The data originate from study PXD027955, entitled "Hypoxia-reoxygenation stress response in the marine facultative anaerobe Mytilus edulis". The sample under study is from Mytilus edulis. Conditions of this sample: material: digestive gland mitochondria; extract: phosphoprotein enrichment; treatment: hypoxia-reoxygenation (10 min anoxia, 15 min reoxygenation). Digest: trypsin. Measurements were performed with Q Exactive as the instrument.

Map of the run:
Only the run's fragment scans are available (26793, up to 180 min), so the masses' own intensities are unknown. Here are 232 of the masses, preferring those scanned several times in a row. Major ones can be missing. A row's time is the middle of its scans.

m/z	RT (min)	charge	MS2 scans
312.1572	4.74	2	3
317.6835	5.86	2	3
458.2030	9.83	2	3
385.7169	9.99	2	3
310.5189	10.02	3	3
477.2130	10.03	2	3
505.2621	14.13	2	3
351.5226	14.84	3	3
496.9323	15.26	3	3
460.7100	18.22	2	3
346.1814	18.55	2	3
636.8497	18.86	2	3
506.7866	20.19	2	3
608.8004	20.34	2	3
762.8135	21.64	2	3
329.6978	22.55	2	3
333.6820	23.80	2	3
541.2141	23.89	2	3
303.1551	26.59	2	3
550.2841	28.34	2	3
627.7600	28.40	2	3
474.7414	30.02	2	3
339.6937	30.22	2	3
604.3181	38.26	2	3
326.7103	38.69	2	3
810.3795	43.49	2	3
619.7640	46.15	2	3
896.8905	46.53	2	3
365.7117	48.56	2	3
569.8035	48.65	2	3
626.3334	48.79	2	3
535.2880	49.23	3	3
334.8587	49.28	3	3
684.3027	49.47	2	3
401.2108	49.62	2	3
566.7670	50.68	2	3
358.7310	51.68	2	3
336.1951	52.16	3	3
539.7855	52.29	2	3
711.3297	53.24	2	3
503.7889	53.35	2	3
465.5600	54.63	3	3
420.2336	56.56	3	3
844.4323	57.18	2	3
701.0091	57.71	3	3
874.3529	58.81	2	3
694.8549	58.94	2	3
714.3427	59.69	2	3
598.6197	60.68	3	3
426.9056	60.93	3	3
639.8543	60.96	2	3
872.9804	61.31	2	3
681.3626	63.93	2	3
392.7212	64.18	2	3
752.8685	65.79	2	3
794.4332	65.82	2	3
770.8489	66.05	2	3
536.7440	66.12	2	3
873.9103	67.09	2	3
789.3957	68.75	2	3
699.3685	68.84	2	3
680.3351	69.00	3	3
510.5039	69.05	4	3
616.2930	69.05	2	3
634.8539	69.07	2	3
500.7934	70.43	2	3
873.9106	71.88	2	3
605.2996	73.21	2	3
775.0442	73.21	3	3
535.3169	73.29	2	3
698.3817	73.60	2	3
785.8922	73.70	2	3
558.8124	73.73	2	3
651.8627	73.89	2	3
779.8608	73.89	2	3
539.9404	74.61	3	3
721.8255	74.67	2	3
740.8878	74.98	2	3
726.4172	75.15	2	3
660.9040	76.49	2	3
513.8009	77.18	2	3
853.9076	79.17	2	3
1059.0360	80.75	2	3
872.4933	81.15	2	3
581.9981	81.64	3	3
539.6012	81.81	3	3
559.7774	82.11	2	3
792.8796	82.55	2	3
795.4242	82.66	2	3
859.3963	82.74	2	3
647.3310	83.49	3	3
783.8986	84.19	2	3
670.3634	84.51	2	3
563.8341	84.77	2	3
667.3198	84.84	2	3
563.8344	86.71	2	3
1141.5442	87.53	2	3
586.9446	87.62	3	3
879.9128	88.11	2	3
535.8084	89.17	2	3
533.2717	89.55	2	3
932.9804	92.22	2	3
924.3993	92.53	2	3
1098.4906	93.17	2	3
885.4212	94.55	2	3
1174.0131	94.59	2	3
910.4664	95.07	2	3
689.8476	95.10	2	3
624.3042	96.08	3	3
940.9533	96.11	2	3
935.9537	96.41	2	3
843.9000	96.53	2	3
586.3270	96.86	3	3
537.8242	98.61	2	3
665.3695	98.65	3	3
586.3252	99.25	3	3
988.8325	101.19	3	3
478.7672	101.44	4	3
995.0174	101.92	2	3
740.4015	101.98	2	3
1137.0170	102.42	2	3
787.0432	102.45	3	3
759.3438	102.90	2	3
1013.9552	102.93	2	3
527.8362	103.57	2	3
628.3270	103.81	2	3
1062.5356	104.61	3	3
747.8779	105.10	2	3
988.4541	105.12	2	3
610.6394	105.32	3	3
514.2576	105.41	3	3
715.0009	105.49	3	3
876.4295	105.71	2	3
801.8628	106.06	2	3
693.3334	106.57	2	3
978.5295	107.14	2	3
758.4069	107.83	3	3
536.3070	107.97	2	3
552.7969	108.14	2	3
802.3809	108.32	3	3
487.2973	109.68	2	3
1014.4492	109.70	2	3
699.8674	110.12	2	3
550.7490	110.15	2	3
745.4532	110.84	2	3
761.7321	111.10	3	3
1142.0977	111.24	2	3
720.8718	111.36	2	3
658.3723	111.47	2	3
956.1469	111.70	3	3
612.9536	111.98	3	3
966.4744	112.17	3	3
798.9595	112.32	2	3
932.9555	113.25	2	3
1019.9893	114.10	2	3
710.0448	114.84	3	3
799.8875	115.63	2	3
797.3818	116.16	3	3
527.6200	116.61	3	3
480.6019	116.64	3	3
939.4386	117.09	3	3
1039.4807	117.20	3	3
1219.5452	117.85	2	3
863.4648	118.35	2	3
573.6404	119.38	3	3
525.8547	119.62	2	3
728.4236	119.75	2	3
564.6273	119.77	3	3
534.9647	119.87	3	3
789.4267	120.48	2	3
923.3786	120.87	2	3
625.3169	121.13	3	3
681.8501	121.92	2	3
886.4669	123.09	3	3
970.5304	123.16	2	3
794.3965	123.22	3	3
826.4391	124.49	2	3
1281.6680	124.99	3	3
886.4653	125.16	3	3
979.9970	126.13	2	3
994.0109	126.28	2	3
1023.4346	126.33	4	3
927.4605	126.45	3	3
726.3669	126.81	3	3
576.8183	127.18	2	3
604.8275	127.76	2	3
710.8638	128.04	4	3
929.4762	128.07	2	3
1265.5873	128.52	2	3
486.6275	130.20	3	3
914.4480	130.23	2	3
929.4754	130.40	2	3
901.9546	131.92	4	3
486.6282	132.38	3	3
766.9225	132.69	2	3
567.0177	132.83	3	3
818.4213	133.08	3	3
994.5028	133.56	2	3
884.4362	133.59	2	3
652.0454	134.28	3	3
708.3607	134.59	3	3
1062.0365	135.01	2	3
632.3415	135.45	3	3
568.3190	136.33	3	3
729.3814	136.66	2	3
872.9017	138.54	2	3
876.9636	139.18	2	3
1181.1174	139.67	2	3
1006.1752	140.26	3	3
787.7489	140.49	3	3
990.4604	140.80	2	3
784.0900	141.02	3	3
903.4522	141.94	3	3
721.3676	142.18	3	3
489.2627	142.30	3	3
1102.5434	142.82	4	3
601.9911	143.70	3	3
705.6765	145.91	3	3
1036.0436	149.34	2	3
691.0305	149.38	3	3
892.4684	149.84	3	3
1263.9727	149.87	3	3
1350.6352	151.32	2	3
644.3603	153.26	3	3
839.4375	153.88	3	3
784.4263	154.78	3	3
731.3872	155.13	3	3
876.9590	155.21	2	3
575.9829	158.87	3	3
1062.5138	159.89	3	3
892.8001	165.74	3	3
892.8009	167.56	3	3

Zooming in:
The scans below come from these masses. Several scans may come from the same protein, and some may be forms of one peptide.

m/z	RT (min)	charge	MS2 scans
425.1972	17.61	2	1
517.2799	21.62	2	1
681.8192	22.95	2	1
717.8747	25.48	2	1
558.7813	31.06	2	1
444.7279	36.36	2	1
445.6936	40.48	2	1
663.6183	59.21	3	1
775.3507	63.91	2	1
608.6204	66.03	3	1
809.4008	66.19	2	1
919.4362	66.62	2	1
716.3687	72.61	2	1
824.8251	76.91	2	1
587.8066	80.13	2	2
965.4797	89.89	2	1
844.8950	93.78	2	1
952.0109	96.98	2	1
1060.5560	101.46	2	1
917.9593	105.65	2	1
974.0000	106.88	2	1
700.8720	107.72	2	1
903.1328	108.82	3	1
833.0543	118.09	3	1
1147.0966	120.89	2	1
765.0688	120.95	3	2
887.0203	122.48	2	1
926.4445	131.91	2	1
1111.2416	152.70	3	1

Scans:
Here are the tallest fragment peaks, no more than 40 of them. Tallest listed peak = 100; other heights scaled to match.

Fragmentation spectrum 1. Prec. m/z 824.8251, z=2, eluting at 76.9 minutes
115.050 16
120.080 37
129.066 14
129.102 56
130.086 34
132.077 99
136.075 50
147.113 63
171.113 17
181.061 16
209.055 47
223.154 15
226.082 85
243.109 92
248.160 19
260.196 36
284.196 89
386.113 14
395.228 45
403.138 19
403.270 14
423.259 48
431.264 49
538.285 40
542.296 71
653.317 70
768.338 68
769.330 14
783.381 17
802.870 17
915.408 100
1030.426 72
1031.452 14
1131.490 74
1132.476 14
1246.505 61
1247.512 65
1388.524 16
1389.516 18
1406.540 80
Fragment annotation: 147.113 -> y1 +K | 260.196 -> y2 +I | 423.259 -> y3 +Y | 538.285 -> y4 +D | 653.317 -> y5 +D | 768.338 -> y6 +D | 915.408 -> y7 +F | 1030.426 -> y8 +D | 1131.490 -> y9 +T | 1246.505 -> y10 +D | 1406.540 -> y11 +C[+57.0215] | 243.109 -> b2 +NQ | 403.138 -> b3 +C[+57.0215] | 129.102 -> y1-H2O | 130.086 -> y1-NH3 | 1388.524 -> y11-H2O | 1389.516 -> y11-NH3 | 226.082 -> b2-NH3 | 386.113 -> b3-NH3 | 120.080 -> Imm-F | 136.075 -> Imm-Y | 1247.512 -> y10 iso1
Sequence: NQC[+57.0215]DTDFDDDYIK, 99%
Protein: Uncharacterized protein (MEDL_13705, A0A8S3QQS4)

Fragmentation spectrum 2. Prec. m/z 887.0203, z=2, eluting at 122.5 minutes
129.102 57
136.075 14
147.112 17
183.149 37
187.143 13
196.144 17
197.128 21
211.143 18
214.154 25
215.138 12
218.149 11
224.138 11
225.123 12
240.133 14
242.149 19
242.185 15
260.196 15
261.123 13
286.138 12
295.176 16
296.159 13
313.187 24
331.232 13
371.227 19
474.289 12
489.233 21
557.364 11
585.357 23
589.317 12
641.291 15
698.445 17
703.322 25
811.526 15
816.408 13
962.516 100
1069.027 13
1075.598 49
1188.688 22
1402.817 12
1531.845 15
Fragment annotation: 147.112 -> y1 +K | 260.196 -> y2 +L | 474.289 -> y4 +VD | 589.317 -> y5 +D | 962.516 -> y8 +PYL | 1075.598 -> y9 +L | 1188.688 -> y10 +I | 1402.817 -> y12 +TL | 1531.845 -> y13 +E | 242.185 -> b2 +IK | 371.227 -> b3 +E | 585.357 -> b5 +TL | 698.445 -> b6 +I | 811.526 -> b7 +L | 129.102 -> y1-H2O | 557.364 -> a5 | 183.149 -> internal LP-CO | 187.143 -> internal TL-CO | 197.128 -> internal TL-H2O | 211.143 -> internal LP | 215.138 -> internal TL | 261.123 -> internal PY | 489.233 -> internal PYLD | 703.322 -> internal PYLDVD | 136.075 -> Imm-Y
Sequence: IKETLILPYLDVDLK, 99%
Protein: Isocitrate dehydrogenase [NADP] (MEDL_67662, A0A8S3VHW6)

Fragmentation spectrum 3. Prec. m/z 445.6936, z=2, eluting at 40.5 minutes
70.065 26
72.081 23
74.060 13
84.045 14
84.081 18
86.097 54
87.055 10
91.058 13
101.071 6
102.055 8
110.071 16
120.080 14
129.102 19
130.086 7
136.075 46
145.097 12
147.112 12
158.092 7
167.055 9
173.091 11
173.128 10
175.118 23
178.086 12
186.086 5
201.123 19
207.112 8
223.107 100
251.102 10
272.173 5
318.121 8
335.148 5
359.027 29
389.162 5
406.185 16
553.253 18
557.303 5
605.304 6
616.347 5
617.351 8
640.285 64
Fragment annotation: 175.118 -> y1 +R | 335.148 -> y2 +C[+57.0215] | 406.185 -> y3 +A | 553.253 -> y4 +F | 640.285 -> y5 +S | 251.102 -> b2 +SY | 158.092 -> y1-NH3 | 318.121 -> y2-NH3 | 389.162 -> y3-NH3 | 223.107 -> a2 | 120.080 -> Imm-F | 136.075 -> Imm-Y
Sequence: SYSFAC[+57.0215]R, 99%
Protein: Uncharacterized protein (MEDL_13705, A0A8S3QQS4)

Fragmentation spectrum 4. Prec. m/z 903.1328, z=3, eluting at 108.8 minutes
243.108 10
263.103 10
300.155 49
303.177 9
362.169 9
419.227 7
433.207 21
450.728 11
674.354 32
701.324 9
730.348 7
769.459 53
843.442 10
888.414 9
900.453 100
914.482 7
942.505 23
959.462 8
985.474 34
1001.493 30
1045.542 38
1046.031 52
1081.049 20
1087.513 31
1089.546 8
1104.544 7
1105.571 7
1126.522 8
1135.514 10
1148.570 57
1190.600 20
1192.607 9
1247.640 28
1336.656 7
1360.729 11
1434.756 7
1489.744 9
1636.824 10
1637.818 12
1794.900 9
Fragment annotation: 303.177 -> y2 +QR | 674.354 -> y6 | 900.453 -> y8 +PE | 450.728 -> y8^2+ | 1001.493 -> y9 +T | 1148.570 -> y10 +F | 1247.640 -> y11 +V | 1360.729 -> y12 +L | 1489.744 -> y13 +E | 1636.824 -> y14 +F | 1081.049 -> y20^2+ | 300.155 -> b3 +ALD | 1045.542 -> b20^2+ | 263.103 -> internal DF | 362.169 -> internal DFV | 433.207 -> internal DFVA | 1637.818 -> y14 iso1
Sequence: ALDFVAPGNGKFELVFTPEGGKEQR at M+1, 95%
Protein: Isocitrate dehydrogenase [NADP] (MEDL_67662, A0A8S3VHW6)

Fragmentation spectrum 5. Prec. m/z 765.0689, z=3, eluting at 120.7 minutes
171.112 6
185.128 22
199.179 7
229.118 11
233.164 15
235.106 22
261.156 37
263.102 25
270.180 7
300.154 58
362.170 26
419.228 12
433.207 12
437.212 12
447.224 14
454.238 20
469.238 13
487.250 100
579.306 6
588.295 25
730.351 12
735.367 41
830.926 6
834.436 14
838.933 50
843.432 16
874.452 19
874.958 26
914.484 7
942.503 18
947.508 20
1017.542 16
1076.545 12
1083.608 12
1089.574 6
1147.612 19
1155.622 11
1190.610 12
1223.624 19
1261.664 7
Fragment annotation: 261.156 -> y3 +GGK | 487.250 -> y5 +PE | 588.295 -> y6 +T | 735.367 -> y7 +F | 834.436 -> y8 +V | 947.508 -> y9 +L | 1076.545 -> y10 +E | 1223.624 -> y11 +F | 838.933 -> y16^2+ | 874.452 -> y17^2+ +A | 185.128 -> b2 +AL | 300.154 -> b3 +D | 447.224 -> b4 +F | 469.238 -> y5-H2O | 419.228 -> a4 | 171.112 -> internal VA | 229.118 -> internal LD | 235.106 -> internal DF-CO | 263.102 -> internal DF | 362.170 -> internal DFV | 433.207 -> internal DFVA | 454.238 -> internal PGNGK | 874.958 -> y17^2+ iso1
Sequence: ALDFVAPGNGKFELVFTPEGGK, 99%
Protein: Isocitrate dehydrogenase [NADP] (MEDL_67662, A0A8S3VHW6)

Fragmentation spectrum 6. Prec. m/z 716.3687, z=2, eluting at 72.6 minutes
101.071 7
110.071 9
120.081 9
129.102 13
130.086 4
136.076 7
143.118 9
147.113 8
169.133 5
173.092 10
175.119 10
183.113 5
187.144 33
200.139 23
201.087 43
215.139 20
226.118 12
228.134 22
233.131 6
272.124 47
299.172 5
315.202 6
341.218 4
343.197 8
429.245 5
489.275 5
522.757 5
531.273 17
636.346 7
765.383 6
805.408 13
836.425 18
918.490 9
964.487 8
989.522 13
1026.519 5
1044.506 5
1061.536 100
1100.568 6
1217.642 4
Fragment annotation: 175.119 -> y1 +R | 489.275 -> y4 +NSL | 636.346 -> y5 +F | 765.383 -> y6 +E | 836.425 -> y7 +A | 964.487 -> y8 +Q | 1061.536 -> y9 +P | 531.273 -> y9^2+ | 201.087 -> b2 +AE | 272.124 -> b3 +A | 1044.506 -> y9-NH3 | 522.757 -> y9-NH3^2+ | 173.092 -> a2 | 226.118 -> internal PQ | 101.071 -> Imm-Q | 120.081 -> Imm-F
Sequence: AEAVPQAEFNSLR, 99%
Protein: RRBP1 (MEDL_53555, A0A8S3U509)

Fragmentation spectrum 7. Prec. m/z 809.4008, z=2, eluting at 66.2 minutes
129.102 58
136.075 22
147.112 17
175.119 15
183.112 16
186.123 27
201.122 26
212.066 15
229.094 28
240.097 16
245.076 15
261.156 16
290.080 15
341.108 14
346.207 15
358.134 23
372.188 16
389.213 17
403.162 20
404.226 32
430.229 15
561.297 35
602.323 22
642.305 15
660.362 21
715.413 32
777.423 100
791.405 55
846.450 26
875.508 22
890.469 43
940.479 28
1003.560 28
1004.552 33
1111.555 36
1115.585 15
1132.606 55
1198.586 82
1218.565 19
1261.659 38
Fragment annotation: 147.112 -> y1 +K | 346.207 -> y3 +AQ | 561.297 -> y5 +TN | 660.362 -> y6 +V | 791.405 -> y7 +M | 890.469 -> y8 +V | 1003.560 -> y9 +L | 1132.606 -> y10 +E | 229.094 -> b2 +NN | 358.134 -> b3 +E | 129.102 -> y1-H2O | 1115.585 -> y10-NH3 | 212.066 -> b2-NH3 | 341.108 -> b3-NH3
Sequence: NNEQELVMVTNAQK, 99%
Protein: RRBP1 (MEDL_53555, A0A8S3U509)

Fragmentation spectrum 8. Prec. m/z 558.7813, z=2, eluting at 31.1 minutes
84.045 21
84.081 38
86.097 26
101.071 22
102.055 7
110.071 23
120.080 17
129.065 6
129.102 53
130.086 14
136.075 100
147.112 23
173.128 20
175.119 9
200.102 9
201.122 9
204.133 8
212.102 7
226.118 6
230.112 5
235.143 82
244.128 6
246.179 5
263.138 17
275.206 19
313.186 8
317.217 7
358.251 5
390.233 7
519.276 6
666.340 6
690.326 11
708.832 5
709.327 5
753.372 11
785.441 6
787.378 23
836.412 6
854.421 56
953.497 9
Fragment annotation: 147.112 -> y1 +K | 275.206 -> y2 +K | 390.233 -> y3 +D | 519.276 -> y4 +E | 666.340 -> y5 +F | 753.372 -> y6 +S | 854.421 -> y7 +T | 953.497 -> y8 +V | 263.138 -> b2 +YV | 129.102 -> y1-H2O | 130.086 -> y1-NH3 | 836.412 -> y7-H2O | 235.143 -> a2 | 173.128 -> internal VT-CO | 201.122 -> internal VT | 244.128 -> internal DK | 84.045 -> Imm-E-H2O | 84.081 -> Imm-K-NH3 | 102.055 -> Imm-E | 120.080 -> Imm-F | 136.075 -> Imm-Y
Sequence: YVTSFEDKK, 99%
Protein: Uncharacterized protein (MEDL_13705, A0A8S3QQS4)

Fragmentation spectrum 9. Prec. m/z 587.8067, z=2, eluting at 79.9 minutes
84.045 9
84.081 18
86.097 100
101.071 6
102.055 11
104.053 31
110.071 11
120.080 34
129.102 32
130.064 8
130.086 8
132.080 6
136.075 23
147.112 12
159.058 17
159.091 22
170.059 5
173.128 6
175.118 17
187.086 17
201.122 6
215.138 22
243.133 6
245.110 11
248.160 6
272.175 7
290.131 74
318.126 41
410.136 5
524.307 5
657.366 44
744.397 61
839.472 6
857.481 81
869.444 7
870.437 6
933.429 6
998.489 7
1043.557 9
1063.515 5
Fragment annotation: 175.118 -> y1 +R | 657.366 -> y6 | 744.397 -> y7 +S | 857.481 -> y8 +L | 1043.557 -> y9 +W | 318.126 -> b2 +MW | 839.472 -> y8-H2O | 290.131 -> a2 | 173.128 -> internal LS-CO | 201.122 -> internal LS | 215.138 -> internal TI | 86.097 -> Imm-L/I | 104.053 -> Imm-M | 159.091 -> Imm-W
Sequence: MWLSPNGTIR, 99%
Protein: Isocitrate dehydrogenase [NADP] (MEDL_67662, A0A8S3VHW6)

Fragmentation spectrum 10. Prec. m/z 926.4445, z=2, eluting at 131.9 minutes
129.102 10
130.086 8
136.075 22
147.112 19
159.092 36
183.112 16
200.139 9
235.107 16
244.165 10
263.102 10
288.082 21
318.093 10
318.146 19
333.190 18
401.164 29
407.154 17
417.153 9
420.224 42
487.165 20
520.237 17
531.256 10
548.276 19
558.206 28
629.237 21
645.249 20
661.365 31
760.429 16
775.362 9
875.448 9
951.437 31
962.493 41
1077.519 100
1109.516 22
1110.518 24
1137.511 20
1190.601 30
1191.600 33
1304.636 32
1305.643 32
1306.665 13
Fragment annotation: 147.112 -> y1 +K | 333.190 -> y2 +W | 420.224 -> y3 +S | 548.276 -> y4 +Q | 661.365 -> y5 +L | 760.429 -> y6 +V | 875.448 -> y7 +D | 962.493 -> y8 +S | 1077.519 -> y9 +D | 1190.601 -> y10 +I | 1304.636 -> y11 +N | 401.164 -> b4 | 775.362 -> b7 +FNI | 129.102 -> y1-H2O | 130.086 -> y1-NH3 | 531.256 -> y4-NH3 | 645.249 -> b6-NH3 | 235.107 -> internal DF-CO | 263.102 -> internal DF | 288.082 -> internal GDD | 318.093 -> internal DSD | 159.092 -> Imm-W | 1191.600 -> y10 iso1 | 1305.643 -> y11 iso1
Sequence: IGDDFNIDSDVLQSWK, 99%
Protein: IPT/TIG domain-containing protein (MEDL_17794, A0A8S3R8J3)

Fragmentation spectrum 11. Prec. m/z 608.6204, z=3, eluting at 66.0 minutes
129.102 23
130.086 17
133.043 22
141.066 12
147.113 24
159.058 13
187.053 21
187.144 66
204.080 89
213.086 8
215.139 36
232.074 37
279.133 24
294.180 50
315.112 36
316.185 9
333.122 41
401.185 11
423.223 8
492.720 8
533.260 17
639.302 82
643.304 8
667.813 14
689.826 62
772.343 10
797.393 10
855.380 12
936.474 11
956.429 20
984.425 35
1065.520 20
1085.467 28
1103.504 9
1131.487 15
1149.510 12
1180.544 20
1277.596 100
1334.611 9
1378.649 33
Fragment annotation: 147.113 -> y1 +K | 294.180 -> y2 +F | 423.223 -> y3 +E | 936.474 -> y7 | 1065.520 -> y8 +E | 533.260 -> y8^2+ | 1180.544 -> y9 +D | 1277.596 -> y10 +P | 639.302 -> y10^2+ | 1378.649 -> y11 +T | 689.826 -> y11^2+ | 232.074 -> b2 +C[+57.0215]A | 333.122 -> b3 +T | 129.102 -> y1-H2O | 130.086 -> y1-NH3 | 315.112 -> b3-H2O | 133.043 -> a1 | 204.080 -> a2 | 187.144 -> internal TI-CO | 213.086 -> internal PD | 215.139 -> internal TI | 316.185 -> internal TIT
Sequence: C[+57.0215]ATITPDEERVEEFK, 99%
Protein: Isocitrate dehydrogenase [NADP] (MEDL_67662, A0A8S3VHW6)

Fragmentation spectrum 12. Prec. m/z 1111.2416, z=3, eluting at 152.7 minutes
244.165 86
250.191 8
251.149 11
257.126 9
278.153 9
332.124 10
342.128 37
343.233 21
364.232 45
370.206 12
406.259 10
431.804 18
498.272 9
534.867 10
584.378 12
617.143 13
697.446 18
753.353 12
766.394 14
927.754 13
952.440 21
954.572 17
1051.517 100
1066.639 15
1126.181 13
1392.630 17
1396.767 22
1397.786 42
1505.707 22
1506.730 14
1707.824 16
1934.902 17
Fragment annotation: 244.165 -> y2 +PK | 343.233 -> y3 +V | 584.378 -> y5 +QI | 697.446 -> y6 +I | 1066.639 -> y9 +IQQ | 1396.767 -> y12 +SDQ | 251.149 -> b2 +LH | 364.232 -> b3 +L | 952.440 -> b8 | 1051.517 -> b9 +V | 1392.630 -> b12 +PDE | 1505.707 -> b13 +I | 753.353 -> b13^2+ | 1707.824 -> b15 +MA | 1934.902 -> b17 +NI | 342.128 -> internal PDE | 370.206 -> internal QIQ
Sequence: LHLFPDDNVPDEIMANISDQIQQIQIVPK at M+1, 85% / none of these, 15%
Protein: Large ribosomal subunit protein uL13m (MEDL_4776, A0A8S3PYX7)

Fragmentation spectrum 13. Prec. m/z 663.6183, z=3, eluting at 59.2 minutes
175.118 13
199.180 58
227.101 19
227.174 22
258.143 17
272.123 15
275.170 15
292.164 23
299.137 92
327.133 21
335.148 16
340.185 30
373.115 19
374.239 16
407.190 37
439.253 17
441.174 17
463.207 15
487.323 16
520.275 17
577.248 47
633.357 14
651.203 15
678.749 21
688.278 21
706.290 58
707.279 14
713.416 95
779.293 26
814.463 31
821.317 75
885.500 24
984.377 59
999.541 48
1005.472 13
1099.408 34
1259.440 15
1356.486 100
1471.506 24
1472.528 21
Fragment annotation: 175.118 -> y1 +R | 335.148 -> y2 +C[+57.0215] | 463.207 -> y3 +Q | 577.248 -> y4 +N | 706.290 -> y5 +E | 821.317 -> y6 +D | 984.377 -> y7 +Y | 1099.408 -> y8 +D | 1259.440 -> y9 +C[+57.0215] | 1356.486 -> y10 +P | 678.749 -> y10^2+ | 1471.506 -> y11 +D | 227.174 -> b2 +IL | 633.357 -> b5 +YKD | 1005.472 -> b8 +PC[+57.0215]D | 688.278 -> y5-H2O | 199.180 -> a2 | 292.164 -> internal YK | 373.115 -> internal DPC[+57.0215] | 407.190 -> internal YKD | 520.275 -> internal LYKD | 651.203 -> internal PC[+57.0215]DYD
Sequence: ILYKDPC[+57.0215]DYDENQC[+57.0215]R, 99%
Protein: Chitin-binding type-2 domain-containing protein (MEDL_1454, A0A8S3PRA8)

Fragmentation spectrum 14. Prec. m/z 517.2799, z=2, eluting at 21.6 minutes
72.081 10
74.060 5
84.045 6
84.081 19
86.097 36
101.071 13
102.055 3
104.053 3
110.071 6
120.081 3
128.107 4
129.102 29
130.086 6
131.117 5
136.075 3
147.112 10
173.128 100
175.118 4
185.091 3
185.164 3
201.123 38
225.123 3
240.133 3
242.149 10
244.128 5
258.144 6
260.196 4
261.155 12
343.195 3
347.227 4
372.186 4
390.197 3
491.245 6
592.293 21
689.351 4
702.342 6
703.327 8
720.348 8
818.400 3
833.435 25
Fragment annotation: 147.112 -> y1 +K | 261.155 -> y2 +N | 390.197 -> y3 +E | 491.245 -> y4 +T | 592.293 -> y5 +T | 720.348 -> y6 +Q | 833.435 -> y7 +L | 201.123 -> b2 +TV | 129.102 -> y1-H2O | 130.086 -> y1-NH3 | 244.128 -> y2-NH3 | 372.186 -> y3-H2O | 702.342 -> y6-H2O | 703.327 -> y6-NH3 | 74.060 -> a1 | 173.128 -> a2 | 242.149 -> internal LQ | 343.195 -> internal LQT | 72.081 -> Imm-V | 84.045 -> Imm-E-H2O | 84.081 -> Imm-K-NH3 | 86.097 -> Imm-L/I | 101.071 -> Imm-Q | 102.055 -> Imm-E
Sequence: TVLQTTENK, 99%
Protein: RRBP1 (MEDL_53555, A0A8S3U509)

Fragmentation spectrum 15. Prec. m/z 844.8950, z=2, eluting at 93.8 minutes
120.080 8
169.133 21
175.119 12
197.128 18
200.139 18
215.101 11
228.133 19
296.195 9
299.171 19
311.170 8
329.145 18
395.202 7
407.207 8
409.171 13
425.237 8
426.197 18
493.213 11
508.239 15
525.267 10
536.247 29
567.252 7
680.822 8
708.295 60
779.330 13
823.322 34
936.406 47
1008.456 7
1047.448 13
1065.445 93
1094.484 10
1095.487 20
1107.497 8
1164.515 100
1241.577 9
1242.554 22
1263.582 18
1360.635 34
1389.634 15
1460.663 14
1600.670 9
Fragment annotation: 175.119 -> y1 +R | 407.207 -> y3 +MT | 536.247 -> y4 +E | 708.295 -> y6 +GD | 823.322 -> y7 +D | 936.406 -> y8 +L | 1065.445 -> y9 +E | 1164.515 -> y10 +V | 1263.582 -> y11 +V | 1360.635 -> y12 +P | 680.822 -> y12^2+ | 215.101 -> b2 +VD | 329.145 -> b3 +N | 426.197 -> b4 +P | 525.267 -> b5 +V | 409.171 -> b4-NH3 | 508.239 -> b5-NH3 | 169.133 -> internal PV-CO | 197.128 -> internal PV | 296.195 -> internal PVV | 311.170 -> internal NPV | 425.237 -> internal PVVE
Sequence: VDNPVVELDGDEMTR, 99%
Protein: Isocitrate dehydrogenase [NADP] (MEDL_67662, A0A8S3VHW6)

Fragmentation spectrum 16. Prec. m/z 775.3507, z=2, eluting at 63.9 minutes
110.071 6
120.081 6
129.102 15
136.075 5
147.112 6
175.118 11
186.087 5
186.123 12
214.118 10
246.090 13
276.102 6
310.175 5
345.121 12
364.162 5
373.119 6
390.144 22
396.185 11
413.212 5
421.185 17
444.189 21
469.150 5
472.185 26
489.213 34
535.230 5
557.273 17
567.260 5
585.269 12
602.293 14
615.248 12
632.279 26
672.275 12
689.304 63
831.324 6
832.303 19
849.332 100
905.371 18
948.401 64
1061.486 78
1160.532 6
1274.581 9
Fragment annotation: 147.112 -> y1 +K | 364.162 -> y3 +C[+57.0215]G | 421.185 -> y4 +G | 535.230 -> y5 +N | 632.279 -> y6 +P | 689.304 -> y7 +G | 849.332 -> y8 +C[+57.0215] | 948.401 -> y9 +V | 1061.486 -> y10 +L | 1274.581 -> y12 +NV | 276.102 -> b3 +SGM | 390.144 -> b4 +N | 489.213 -> b5 +V | 602.293 -> b6 +L | 129.102 -> y1-H2O | 186.123 -> y2-H2O | 615.248 -> y6-NH3 | 672.275 -> y7-NH3 | 832.303 -> y8-NH3 | 373.119 -> b4-NH3 | 472.185 -> b5-NH3 | 585.269 -> b6-NH3 | 214.118 -> internal NV | 246.090 -> internal MN
Sequence: SGMNVLVC[+57.0215]GPNGC[+57.0215]GK, 99%
Protein: ABCD3 (MEDL_44810, A0A8S3TEX9)

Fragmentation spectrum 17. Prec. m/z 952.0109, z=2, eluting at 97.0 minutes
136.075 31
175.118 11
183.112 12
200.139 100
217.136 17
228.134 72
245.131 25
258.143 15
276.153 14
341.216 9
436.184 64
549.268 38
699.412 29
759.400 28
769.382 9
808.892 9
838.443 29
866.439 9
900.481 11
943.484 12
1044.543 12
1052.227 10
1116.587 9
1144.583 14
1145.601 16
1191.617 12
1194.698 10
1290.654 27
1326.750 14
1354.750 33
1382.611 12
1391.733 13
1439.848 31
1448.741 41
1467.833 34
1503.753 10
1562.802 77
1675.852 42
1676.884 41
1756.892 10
Fragment annotation: 276.153 -> y2 +EK | 436.184 -> y3 +C[+57.0215] | 549.268 -> y4 +L | 759.400 -> y6 +PI | 1044.543 -> y8 +RE | 1191.617 -> y9 +F | 1391.733 -> y11 +TV | 1448.741 -> y12 +G | 1562.802 -> y13 +N | 1675.852 -> y14 +L | 838.443 -> y14^2+ | 228.134 -> b2 +NI | 341.216 -> b3 +L | 1354.750 -> b12 | 1467.833 -> b13 +L | 1756.892 -> b15 +C[+57.0215]E | 258.143 -> y2-H2O | 200.139 -> a2 | 1326.750 -> a12 | 943.484 -> precursor-NH3^2+
Sequence: NILNGTVFREPILC[+57.0215]EK, 99%
Protein: Isocitrate dehydrogenase [NADP] (MEDL_67662, A0A8S3VHW6)

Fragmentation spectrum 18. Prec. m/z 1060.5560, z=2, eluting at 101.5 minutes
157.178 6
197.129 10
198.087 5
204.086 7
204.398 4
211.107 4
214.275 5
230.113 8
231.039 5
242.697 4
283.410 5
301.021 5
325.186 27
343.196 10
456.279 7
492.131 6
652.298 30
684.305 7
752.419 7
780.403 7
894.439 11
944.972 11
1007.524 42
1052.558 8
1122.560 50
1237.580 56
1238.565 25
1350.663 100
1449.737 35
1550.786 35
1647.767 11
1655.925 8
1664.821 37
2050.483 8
Fragment annotation: 652.298 -> y5 | 780.403 -> y6 +K | 894.439 -> y7 +N | 1007.524 -> y8 +L | 1122.560 -> y9 +D | 1237.580 -> y10 +D | 1350.663 -> y11 +L | 1449.737 -> y12 +V | 1550.786 -> y13 +T | 1664.821 -> y14 +N | 343.196 -> b3 +ITQ | 456.279 -> b4 +L | 1647.767 -> y14-NH3 | 944.972 -> y16-NH3^2+ | 197.129 -> b2-H2O | 325.186 -> b3-H2O | 752.419 -> b7-H2O | 230.113 -> internal TQ
Sequence: ITQLNTVLDDLNKGQYER, 99%
Protein: ABCD3 (MEDL_44810, A0A8S3TEX9)

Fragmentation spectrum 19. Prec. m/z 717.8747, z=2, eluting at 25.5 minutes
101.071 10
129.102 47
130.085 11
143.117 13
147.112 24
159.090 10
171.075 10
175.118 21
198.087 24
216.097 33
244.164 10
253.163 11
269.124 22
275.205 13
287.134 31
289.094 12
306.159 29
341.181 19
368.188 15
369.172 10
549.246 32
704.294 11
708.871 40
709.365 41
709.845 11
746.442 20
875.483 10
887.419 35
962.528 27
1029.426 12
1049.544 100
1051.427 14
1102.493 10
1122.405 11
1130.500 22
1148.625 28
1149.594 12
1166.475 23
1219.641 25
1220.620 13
Fragment annotation: 147.112 -> y1 +K | 275.205 -> y2 +K | 746.442 -> y6 | 875.483 -> y7 +E | 962.528 -> y8 +S | 1049.544 -> y9 +S | 1148.625 -> y10 +V | 1219.641 -> y11 +A | 216.097 -> b2 +QS | 287.134 -> b3 +A | 129.102 -> y1-H2O | 130.085 -> y1-NH3 | 198.087 -> b2-H2O | 269.124 -> b3-H2O | 368.188 -> b4-H2O | 369.172 -> b4-NH3 | 101.071 -> a1 | 708.871 -> precursor-H2O^2+ | 709.365 -> precursor-NH3^2+
Sequence: QSAVSSETEQLKK, 99%
Protein: RRBP1 (MEDL_53555, A0A8S3U509)

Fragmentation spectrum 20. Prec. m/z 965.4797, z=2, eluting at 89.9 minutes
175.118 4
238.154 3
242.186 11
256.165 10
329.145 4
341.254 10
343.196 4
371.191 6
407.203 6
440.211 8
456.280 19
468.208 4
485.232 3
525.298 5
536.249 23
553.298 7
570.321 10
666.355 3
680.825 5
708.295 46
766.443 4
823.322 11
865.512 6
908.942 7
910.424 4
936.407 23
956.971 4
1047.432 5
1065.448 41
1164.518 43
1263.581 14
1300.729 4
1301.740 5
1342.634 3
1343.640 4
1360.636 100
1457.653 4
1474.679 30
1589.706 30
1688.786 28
Against scan 15, the neutral mass is about 241.17 Da heavier. Recurring here: that scan's y6, y7, y8, y9, y10, y11, y12 and y12^2+. Shifted by that mass: that scan's b2 to 456.280 (b4 here), b3 to 570.321 (b5 here), b5 to 766.443 (b7 here).
Fragment annotation: 175.118 -> y1 +R | 407.203 -> y3 +MT | 536.249 -> y4 +E | 708.295 -> y6 +GD | 823.322 -> y7 +D | 936.407 -> y8 +L | 1065.448 -> y9 +E | 1164.518 -> y10 +V | 1263.581 -> y11 +V | 1360.636 -> y12 +P | 680.825 -> y12^2+ | 1474.679 -> y13 +N | 1589.706 -> y14 +D | 1688.786 -> y15 +V | 908.942 -> y16^2+ +K | 242.186 -> b2 +IK | 341.254 -> b3 +V | 456.280 -> b4 +D | 570.321 -> b5 +N | 766.443 -> b7 +PV | 865.512 -> b8 +V | 1047.432 -> y9-H2O | 1342.634 -> y12-H2O | 1457.653 -> y13-NH3 | 553.298 -> b5-NH3 | 956.971 -> precursor-NH3^2+ | 329.145 -> internal VDN | 343.196 -> internal KVD | 1343.640 -> y12-H2O iso1
Sequence: IKVDNPVVELDGDEMTR, 99%
Protein: Isocitrate dehydrogenase [NADP] (MEDL_67662, A0A8S3VHW6)

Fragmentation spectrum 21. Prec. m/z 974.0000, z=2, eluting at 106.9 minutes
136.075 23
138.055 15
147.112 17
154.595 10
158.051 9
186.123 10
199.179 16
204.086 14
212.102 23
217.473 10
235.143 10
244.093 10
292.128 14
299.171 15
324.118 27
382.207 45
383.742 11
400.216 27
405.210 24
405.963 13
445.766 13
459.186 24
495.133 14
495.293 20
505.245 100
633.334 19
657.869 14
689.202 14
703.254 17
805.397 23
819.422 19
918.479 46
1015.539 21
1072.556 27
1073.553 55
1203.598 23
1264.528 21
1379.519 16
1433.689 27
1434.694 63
Fragment annotation: 147.112 -> y1 +K | 405.210 -> y4 +GNS | 805.397 -> y8 | 918.479 -> y9 +I | 1015.539 -> y10 +P | 1072.556 -> y11 +G | 1203.598 -> y12 +M | 1433.689 -> y14 +TE | 299.171 -> b3 +AVQ | 400.216 -> b4 +T | 382.207 -> b4-H2O | 495.293 -> b5-H2O | 1073.553 -> y11 iso1 | 1434.694 -> y14 iso1
Sequence: AVQTITEMGPIDALTGNSK at M+1, 99%
Protein: IPT/TIG domain-containing protein (MEDL_17794, A0A8S3R8J3)

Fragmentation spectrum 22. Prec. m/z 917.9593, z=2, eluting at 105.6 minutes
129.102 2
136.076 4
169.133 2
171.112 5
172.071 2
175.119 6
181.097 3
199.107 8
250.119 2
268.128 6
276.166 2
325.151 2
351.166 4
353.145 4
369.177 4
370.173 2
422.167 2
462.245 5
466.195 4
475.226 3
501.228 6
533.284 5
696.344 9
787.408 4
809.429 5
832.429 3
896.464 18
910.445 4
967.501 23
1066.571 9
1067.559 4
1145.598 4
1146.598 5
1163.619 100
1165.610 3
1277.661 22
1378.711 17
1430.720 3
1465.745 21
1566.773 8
Fragment annotation: 175.119 -> y1 +R | 276.166 -> y2 +T | 462.245 -> y3 +W | 533.284 -> y4 +A | 696.344 -> y5 +Y | 809.429 -> y6 +I | 896.464 -> y7 +S | 967.501 -> y8 +A | 1066.571 -> y9 +V | 1163.619 -> y10 +P | 1277.661 -> y11 +N | 1378.711 -> y12 +T | 1465.745 -> y13 +S | 1566.773 -> y14 +T | 832.429 -> y15^2+ +P | 172.071 -> b2 +GN | 370.173 -> b4 +PT | 1145.598 -> y10-H2O | 1146.598 -> y10-NH3 | 353.145 -> b4-NH3 | 171.112 -> internal VA | 181.097 -> internal PT-H2O | 199.107 -> internal PT | 501.228 -> internal PTSTN | 136.076 -> Imm-Y
Sequence: GNPTSTNPVASIYAWTR, 99%
Protein: Isocitrate dehydrogenase [NADP] (MEDL_67662, A0A8S3VHW6)

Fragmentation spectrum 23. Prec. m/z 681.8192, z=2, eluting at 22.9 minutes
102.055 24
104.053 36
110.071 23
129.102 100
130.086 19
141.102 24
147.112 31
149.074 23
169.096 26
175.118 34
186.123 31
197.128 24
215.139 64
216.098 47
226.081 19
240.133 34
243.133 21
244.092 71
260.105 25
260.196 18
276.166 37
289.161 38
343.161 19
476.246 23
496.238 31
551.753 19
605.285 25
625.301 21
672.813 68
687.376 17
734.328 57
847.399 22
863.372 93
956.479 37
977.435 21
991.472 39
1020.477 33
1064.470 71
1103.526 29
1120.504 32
Fragment annotation: 147.112 -> y1 +K | 260.196 -> y2 +L | 1020.477 -> y8 | 244.092 -> b2 +NE | 343.161 -> b3 +V | 129.102 -> y1-H2O | 130.086 -> y1-NH3 | 956.479 -> y8-CH4SO | 226.081 -> b2-H2O | 216.098 -> a2 | 672.813 -> precursor-H2O^2+ | 102.055 -> Imm-E | 104.053 -> Imm-M
Sequence: NEVNNM[+15.9949]QEQLK, 90%
Protein: RRBP1 (MEDL_53555, A0A8S3U509)

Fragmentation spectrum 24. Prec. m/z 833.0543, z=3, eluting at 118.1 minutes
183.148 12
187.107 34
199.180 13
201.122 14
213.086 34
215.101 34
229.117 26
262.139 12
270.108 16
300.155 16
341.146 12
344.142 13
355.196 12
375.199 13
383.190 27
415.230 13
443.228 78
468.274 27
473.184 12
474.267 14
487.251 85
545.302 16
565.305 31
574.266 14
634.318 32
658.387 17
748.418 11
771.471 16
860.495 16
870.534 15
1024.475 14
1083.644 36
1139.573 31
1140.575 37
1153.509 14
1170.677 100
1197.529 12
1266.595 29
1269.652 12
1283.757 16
Fragment annotation: 262.139 -> y2 +DK | 487.251 -> y4 +PQ | 634.318 -> y5 +F | 1024.475 -> y8 +FQD | 1153.509 -> y9 +E | 1266.595 -> y10 +L | 215.101 -> b2 +VD | 187.107 -> a2 | 341.146 -> internal PQD | 344.142 -> internal DVE | 473.184 -> internal VEDE
Sequence: VDVEDEIDTSKLEFQDFPQDK, 90%
Protein: Protein YIPF (MEDL_67338, A0A8S3VI91)

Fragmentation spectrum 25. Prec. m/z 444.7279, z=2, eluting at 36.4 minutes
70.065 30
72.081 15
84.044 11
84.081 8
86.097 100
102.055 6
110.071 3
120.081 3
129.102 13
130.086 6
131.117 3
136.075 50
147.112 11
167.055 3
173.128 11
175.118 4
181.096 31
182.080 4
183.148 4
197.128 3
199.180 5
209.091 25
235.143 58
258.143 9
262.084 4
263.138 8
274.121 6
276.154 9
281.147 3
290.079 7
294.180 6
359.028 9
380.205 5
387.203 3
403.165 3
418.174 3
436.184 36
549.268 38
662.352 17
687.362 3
Compared with scan 17, this peptide measures about 1014.57 Da lighter. Recurring here: scan 17's y2, y3 and y4.
Fragment annotation: 147.112 -> y1 +K | 276.154 -> y2 +E | 436.184 -> y3 +C[+57.0215] | 549.268 -> y4 +L | 662.352 -> y5 +I | 380.205 -> y6^2+ +P | 129.102 -> y1-H2O | 130.086 -> y1-NH3 | 258.143 -> y2-H2O | 418.174 -> y3-H2O | 209.091 -> b2-H2O | 102.055 -> a1 | 262.084 -> internal C[+57.0215]E-CO | 274.121 -> internal LC[+57.0215] | 290.079 -> internal C[+57.0215]E | 387.203 -> internal ILC[+57.0215] | 403.165 -> internal LC[+57.0215]E | 70.065 -> Imm-P | 84.044 -> Imm-E-H2O | 84.081 -> Imm-K-NH3 | 86.097 -> Imm-L/I
Sequence: EPILC[+57.0215]EK, 99%
Protein: Isocitrate dehydrogenase [NADP] (MEDL_67662, A0A8S3VHW6)

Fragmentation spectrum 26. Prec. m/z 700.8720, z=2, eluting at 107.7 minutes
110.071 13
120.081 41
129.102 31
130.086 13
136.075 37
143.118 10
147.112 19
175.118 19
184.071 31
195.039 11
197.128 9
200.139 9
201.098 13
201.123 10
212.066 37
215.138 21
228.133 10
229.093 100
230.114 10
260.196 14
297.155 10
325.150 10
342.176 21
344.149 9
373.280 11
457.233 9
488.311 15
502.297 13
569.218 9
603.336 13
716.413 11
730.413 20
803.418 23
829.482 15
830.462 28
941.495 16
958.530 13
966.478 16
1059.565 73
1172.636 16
Fragment annotation: 147.112 -> y1 +K | 260.196 -> y2 +L | 373.280 -> y3 +L | 488.311 -> y4 +D | 603.336 -> y5 +D | 716.413 -> y6 +L | 830.462 -> y7 +N | 958.530 -> y8 +Q | 1059.565 -> y9 +T | 1172.636 -> y10 +I | 229.093 -> b2 +NN | 342.176 -> b3 +I | 129.102 -> y1-H2O | 130.086 -> y1-NH3 | 941.495 -> y8-NH3 | 212.066 -> b2-NH3 | 325.150 -> b3-NH3 | 201.098 -> a2 | 197.128 -> internal IT-H2O | 200.139 -> internal NI-CO | 215.138 -> internal IT | 228.133 -> internal NI | 230.114 -> internal TQ
Sequence: NNITQNLDDLLK, 99%
Protein: RRBP1 (MEDL_53555, A0A8S3U509)

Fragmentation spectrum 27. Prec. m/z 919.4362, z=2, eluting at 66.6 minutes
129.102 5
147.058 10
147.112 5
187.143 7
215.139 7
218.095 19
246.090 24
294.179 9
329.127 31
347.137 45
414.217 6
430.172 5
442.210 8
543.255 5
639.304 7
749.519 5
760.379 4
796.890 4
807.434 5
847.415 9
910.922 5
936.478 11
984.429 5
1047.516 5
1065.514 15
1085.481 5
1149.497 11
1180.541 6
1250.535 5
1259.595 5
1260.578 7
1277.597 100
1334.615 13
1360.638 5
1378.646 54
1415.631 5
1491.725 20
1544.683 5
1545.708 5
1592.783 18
Relative to scan 11, this peptide measures about 14.02 Da heavier. Recurring here: that scan's y1, y2, y7, y8, y9, y10, y10^2+ and y11. Shifted by that mass: that scan's b2 to 246.090, b3 to 347.137.
Fragment annotation: 147.112 -> y1 +K | 294.179 -> y2 +F | 807.434 -> y6 | 936.478 -> y7 +E | 1065.514 -> y8 +E | 1180.541 -> y9 +D | 1277.597 -> y10 +P | 639.304 -> y10^2+ | 1378.646 -> y11 +T | 1491.725 -> y12 +I | 1592.783 -> y13 +T | 796.890 -> y13^2+ | 246.090 -> b2 +C[+71.0371]A | 347.137 -> b3 +T | 1415.631 -> b12 | 1544.683 -> b13 +E | 129.102 -> y1-H2O | 1047.516 -> y8-H2O | 1259.595 -> y10-H2O | 1260.578 -> y10-NH3 | 1360.638 -> y11-H2O | 329.127 -> b3-H2O | 442.210 -> b4-H2O | 543.255 -> b5-H2O | 147.058 -> a1 | 218.095 -> a2 | 910.922 -> precursor-NH3^2+ | 187.143 -> internal TI-CO | 215.139 -> internal TI
Sequence: C[+71.0371]ATITPDEERVEEFK, 75% / none of these, 25%
Protein: Isocitrate dehydrogenase [NADP] (MEDL_67662, A0A8S3VHW6), if the peptide is right

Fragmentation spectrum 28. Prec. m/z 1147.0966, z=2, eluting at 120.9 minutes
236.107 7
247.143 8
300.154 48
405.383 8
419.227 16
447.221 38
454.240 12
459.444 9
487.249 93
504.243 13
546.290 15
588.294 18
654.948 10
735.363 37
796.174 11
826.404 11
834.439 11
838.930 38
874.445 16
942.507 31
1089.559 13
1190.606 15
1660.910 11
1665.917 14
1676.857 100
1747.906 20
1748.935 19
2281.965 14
The same neutral mass as scan 5, at another charge and at about the same time. Recurring here: scan 5's b3, b4, y5, y6, y7, y8, y16^2+ and y17^2+.
Fragment annotation: 487.249 -> y5 | 588.294 -> y6 +T | 735.363 -> y7 +F | 834.439 -> y8 +V | 1676.857 -> y16 | 838.930 -> y16^2+ | 1747.906 -> y17 +A | 874.445 -> y17^2+ | 300.154 -> b3 +ALD | 447.221 -> b4 +F | 546.290 -> b5 +V | 419.227 -> a4 | 247.143 -> internal FV | 454.240 -> internal PGNGK
Sequence: ALDFVAPGNGKFELVFTPEGGK, 90%
Protein: Isocitrate dehydrogenase [NADP] (MEDL_67662, A0A8S3VHW6)

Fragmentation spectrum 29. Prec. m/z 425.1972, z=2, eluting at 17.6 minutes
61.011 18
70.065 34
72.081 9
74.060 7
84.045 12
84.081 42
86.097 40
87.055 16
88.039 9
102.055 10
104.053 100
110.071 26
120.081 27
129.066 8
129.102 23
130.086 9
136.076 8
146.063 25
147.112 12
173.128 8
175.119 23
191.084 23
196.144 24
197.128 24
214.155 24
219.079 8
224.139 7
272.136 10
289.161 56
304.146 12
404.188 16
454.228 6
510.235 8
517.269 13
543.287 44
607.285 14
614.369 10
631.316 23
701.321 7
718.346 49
Fragment annotation: 175.119 -> y1 +R | 289.161 -> y2 +N | 404.188 -> y3 +D | 517.269 -> y4 +L | 631.316 -> y5 +N | 718.346 -> y6 +S | 219.079 -> b2 +MS | 272.136 -> y2-NH3 | 701.321 -> y6-NH3 | 191.084 -> a2 | 86.097 -> Imm-L/I | 87.055 -> Imm-N | 88.039 -> Imm-D | 104.053 -> Imm-M
Sequence: MSNLDNR, 99%
Protein: ABCD3 (MEDL_44810, A0A8S3TEX9)

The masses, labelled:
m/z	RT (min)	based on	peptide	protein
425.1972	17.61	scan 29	MSNLDNR	ABCD3 (A0A8S3TEX9)
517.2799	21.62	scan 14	TVLQTTENK	RRBP1 (A0A8S3U509)
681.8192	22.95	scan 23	NEVNNM[+15.9949]QEQLK	RRBP1 (A0A8S3U509)
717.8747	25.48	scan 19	QSAVSSETEQLKK	RRBP1 (A0A8S3U509)
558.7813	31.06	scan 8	YVTSFEDKK	Uncharacterized protein (A0A8S3QQS4)
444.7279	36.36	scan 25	EPILC[+57.0215]EK	Isocitrate dehydrogenase [NADP] (A0A8S3VHW6)
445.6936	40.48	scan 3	SYSFAC[+57.0215]R	Uncharacterized protein (A0A8S3QQS4)
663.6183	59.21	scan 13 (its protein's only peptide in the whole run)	ILYKDPC[+57.0215]DYDENQC[+57.0215]R	Chitin-binding type-2 domain-containing protein (A0A8S3PRA8) (rests on one peptide)
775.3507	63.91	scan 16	SGMNVLVC[+57.0215]GPNGC[+57.0215]GK	ABCD3 (A0A8S3TEX9)
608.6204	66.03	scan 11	C[+57.0215]ATITPDEERVEEFK	Isocitrate dehydrogenase [NADP] (A0A8S3VHW6)
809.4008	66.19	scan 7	NNEQELVMVTNAQK	RRBP1 (A0A8S3U509)
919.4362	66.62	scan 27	C[+71.0371]ATITPDEERVEEFK (uncertain)	Isocitrate dehydrogenase [NADP] (A0A8S3VHW6), if the peptide is right
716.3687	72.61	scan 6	AEAVPQAEFNSLR	RRBP1 (A0A8S3U509)
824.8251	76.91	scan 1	NQC[+57.0215]DTDFDDDYIK	Uncharacterized protein (A0A8S3QQS4)
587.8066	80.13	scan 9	MWLSPNGTIR	Isocitrate dehydrogenase [NADP] (A0A8S3VHW6)
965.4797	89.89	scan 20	IKVDNPVVELDGDEMTR	Isocitrate dehydrogenase [NADP] (A0A8S3VHW6)
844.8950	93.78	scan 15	VDNPVVELDGDEMTR	Isocitrate dehydrogenase [NADP] (A0A8S3VHW6)
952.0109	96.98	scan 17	NILNGTVFREPILC[+57.0215]EK	Isocitrate dehydrogenase [NADP] (A0A8S3VHW6)
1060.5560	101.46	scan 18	ITQLNTVLDDLNKGQYER	ABCD3 (A0A8S3TEX9)
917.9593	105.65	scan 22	GNPTSTNPVASIYAWTR	Isocitrate dehydrogenase [NADP] (A0A8S3VHW6)
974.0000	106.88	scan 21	AVQTITEMGPIDALTGNSK at M+1	IPT/TIG domain-containing protein (A0A8S3R8J3)
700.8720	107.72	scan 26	NNITQNLDDLLK	RRBP1 (A0A8S3U509)
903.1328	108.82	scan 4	ALDFVAPGNGKFELVFTPEGGKEQR at M+1	Isocitrate dehydrogenase [NADP] (A0A8S3VHW6)
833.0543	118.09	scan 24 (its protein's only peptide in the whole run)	VDVEDEIDTSKLEFQDFPQDK	Protein YIPF (A0A8S3VI91) (rests on one peptide)
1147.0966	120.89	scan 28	ALDFVAPGNGKFELVFTPEGGK	Isocitrate dehydrogenase [NADP] (A0A8S3VHW6)
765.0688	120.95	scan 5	ALDFVAPGNGKFELVFTPEGGK	Isocitrate dehydrogenase [NADP] (A0A8S3VHW6)
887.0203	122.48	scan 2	IKETLILPYLDVDLK	Isocitrate dehydrogenase [NADP] (A0A8S3VHW6)
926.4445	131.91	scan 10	IGDDFNIDSDVLQSWK	IPT/TIG domain-containing protein (A0A8S3R8J3)
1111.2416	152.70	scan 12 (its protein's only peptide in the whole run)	LHLFPDDNVPDEIMANISDQIQQIQIVPK at M+1	Large ribosomal subunit protein uL13m (A0A8S3PYX7) (rests on one peptide)

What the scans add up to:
- Scans 1, 3 and 8: 3 peptides of Uncharacterized protein (MEDL_13705, A0A8S3QQS4). These scans cover residues 357-363 and 397-418 of its 485 residues.
- Scans 2, 4, 5, 9, 11, 15, 17, 20, 22, 25 and 28: 10 peptides of Isocitrate dehydrogenase [NADP] (MEDL_67662, A0A8S3VHW6). These scans cover residues 42-58, 64-78, 111-125, 129-154, 179-203 and 359-375 of its 448 residues. Scan 27 may belong here too.
- Scans 6, 7, 14, 19, 23 and 26: 6 peptides of RRBP1 (MEDL_53555, A0A8S3U509). These scans cover residues 409-421, 664-674, 705-717, 729-742, 812-820 and 912-923 of its 1020 residues.
- Scans 10 and 21: 2 peptides of IPT/TIG domain-containing protein (MEDL_17794, A0A8S3R8J3). These scans cover residues 1005-1023 and 1248-1263 of its 1404 residues.
- Scans 16, 18 and 29: 3 peptides of ABCD3 (MEDL_44810, A0A8S3TEX9). These scans cover residues 34-40, 433-450 and 505-519 of its 533 residues.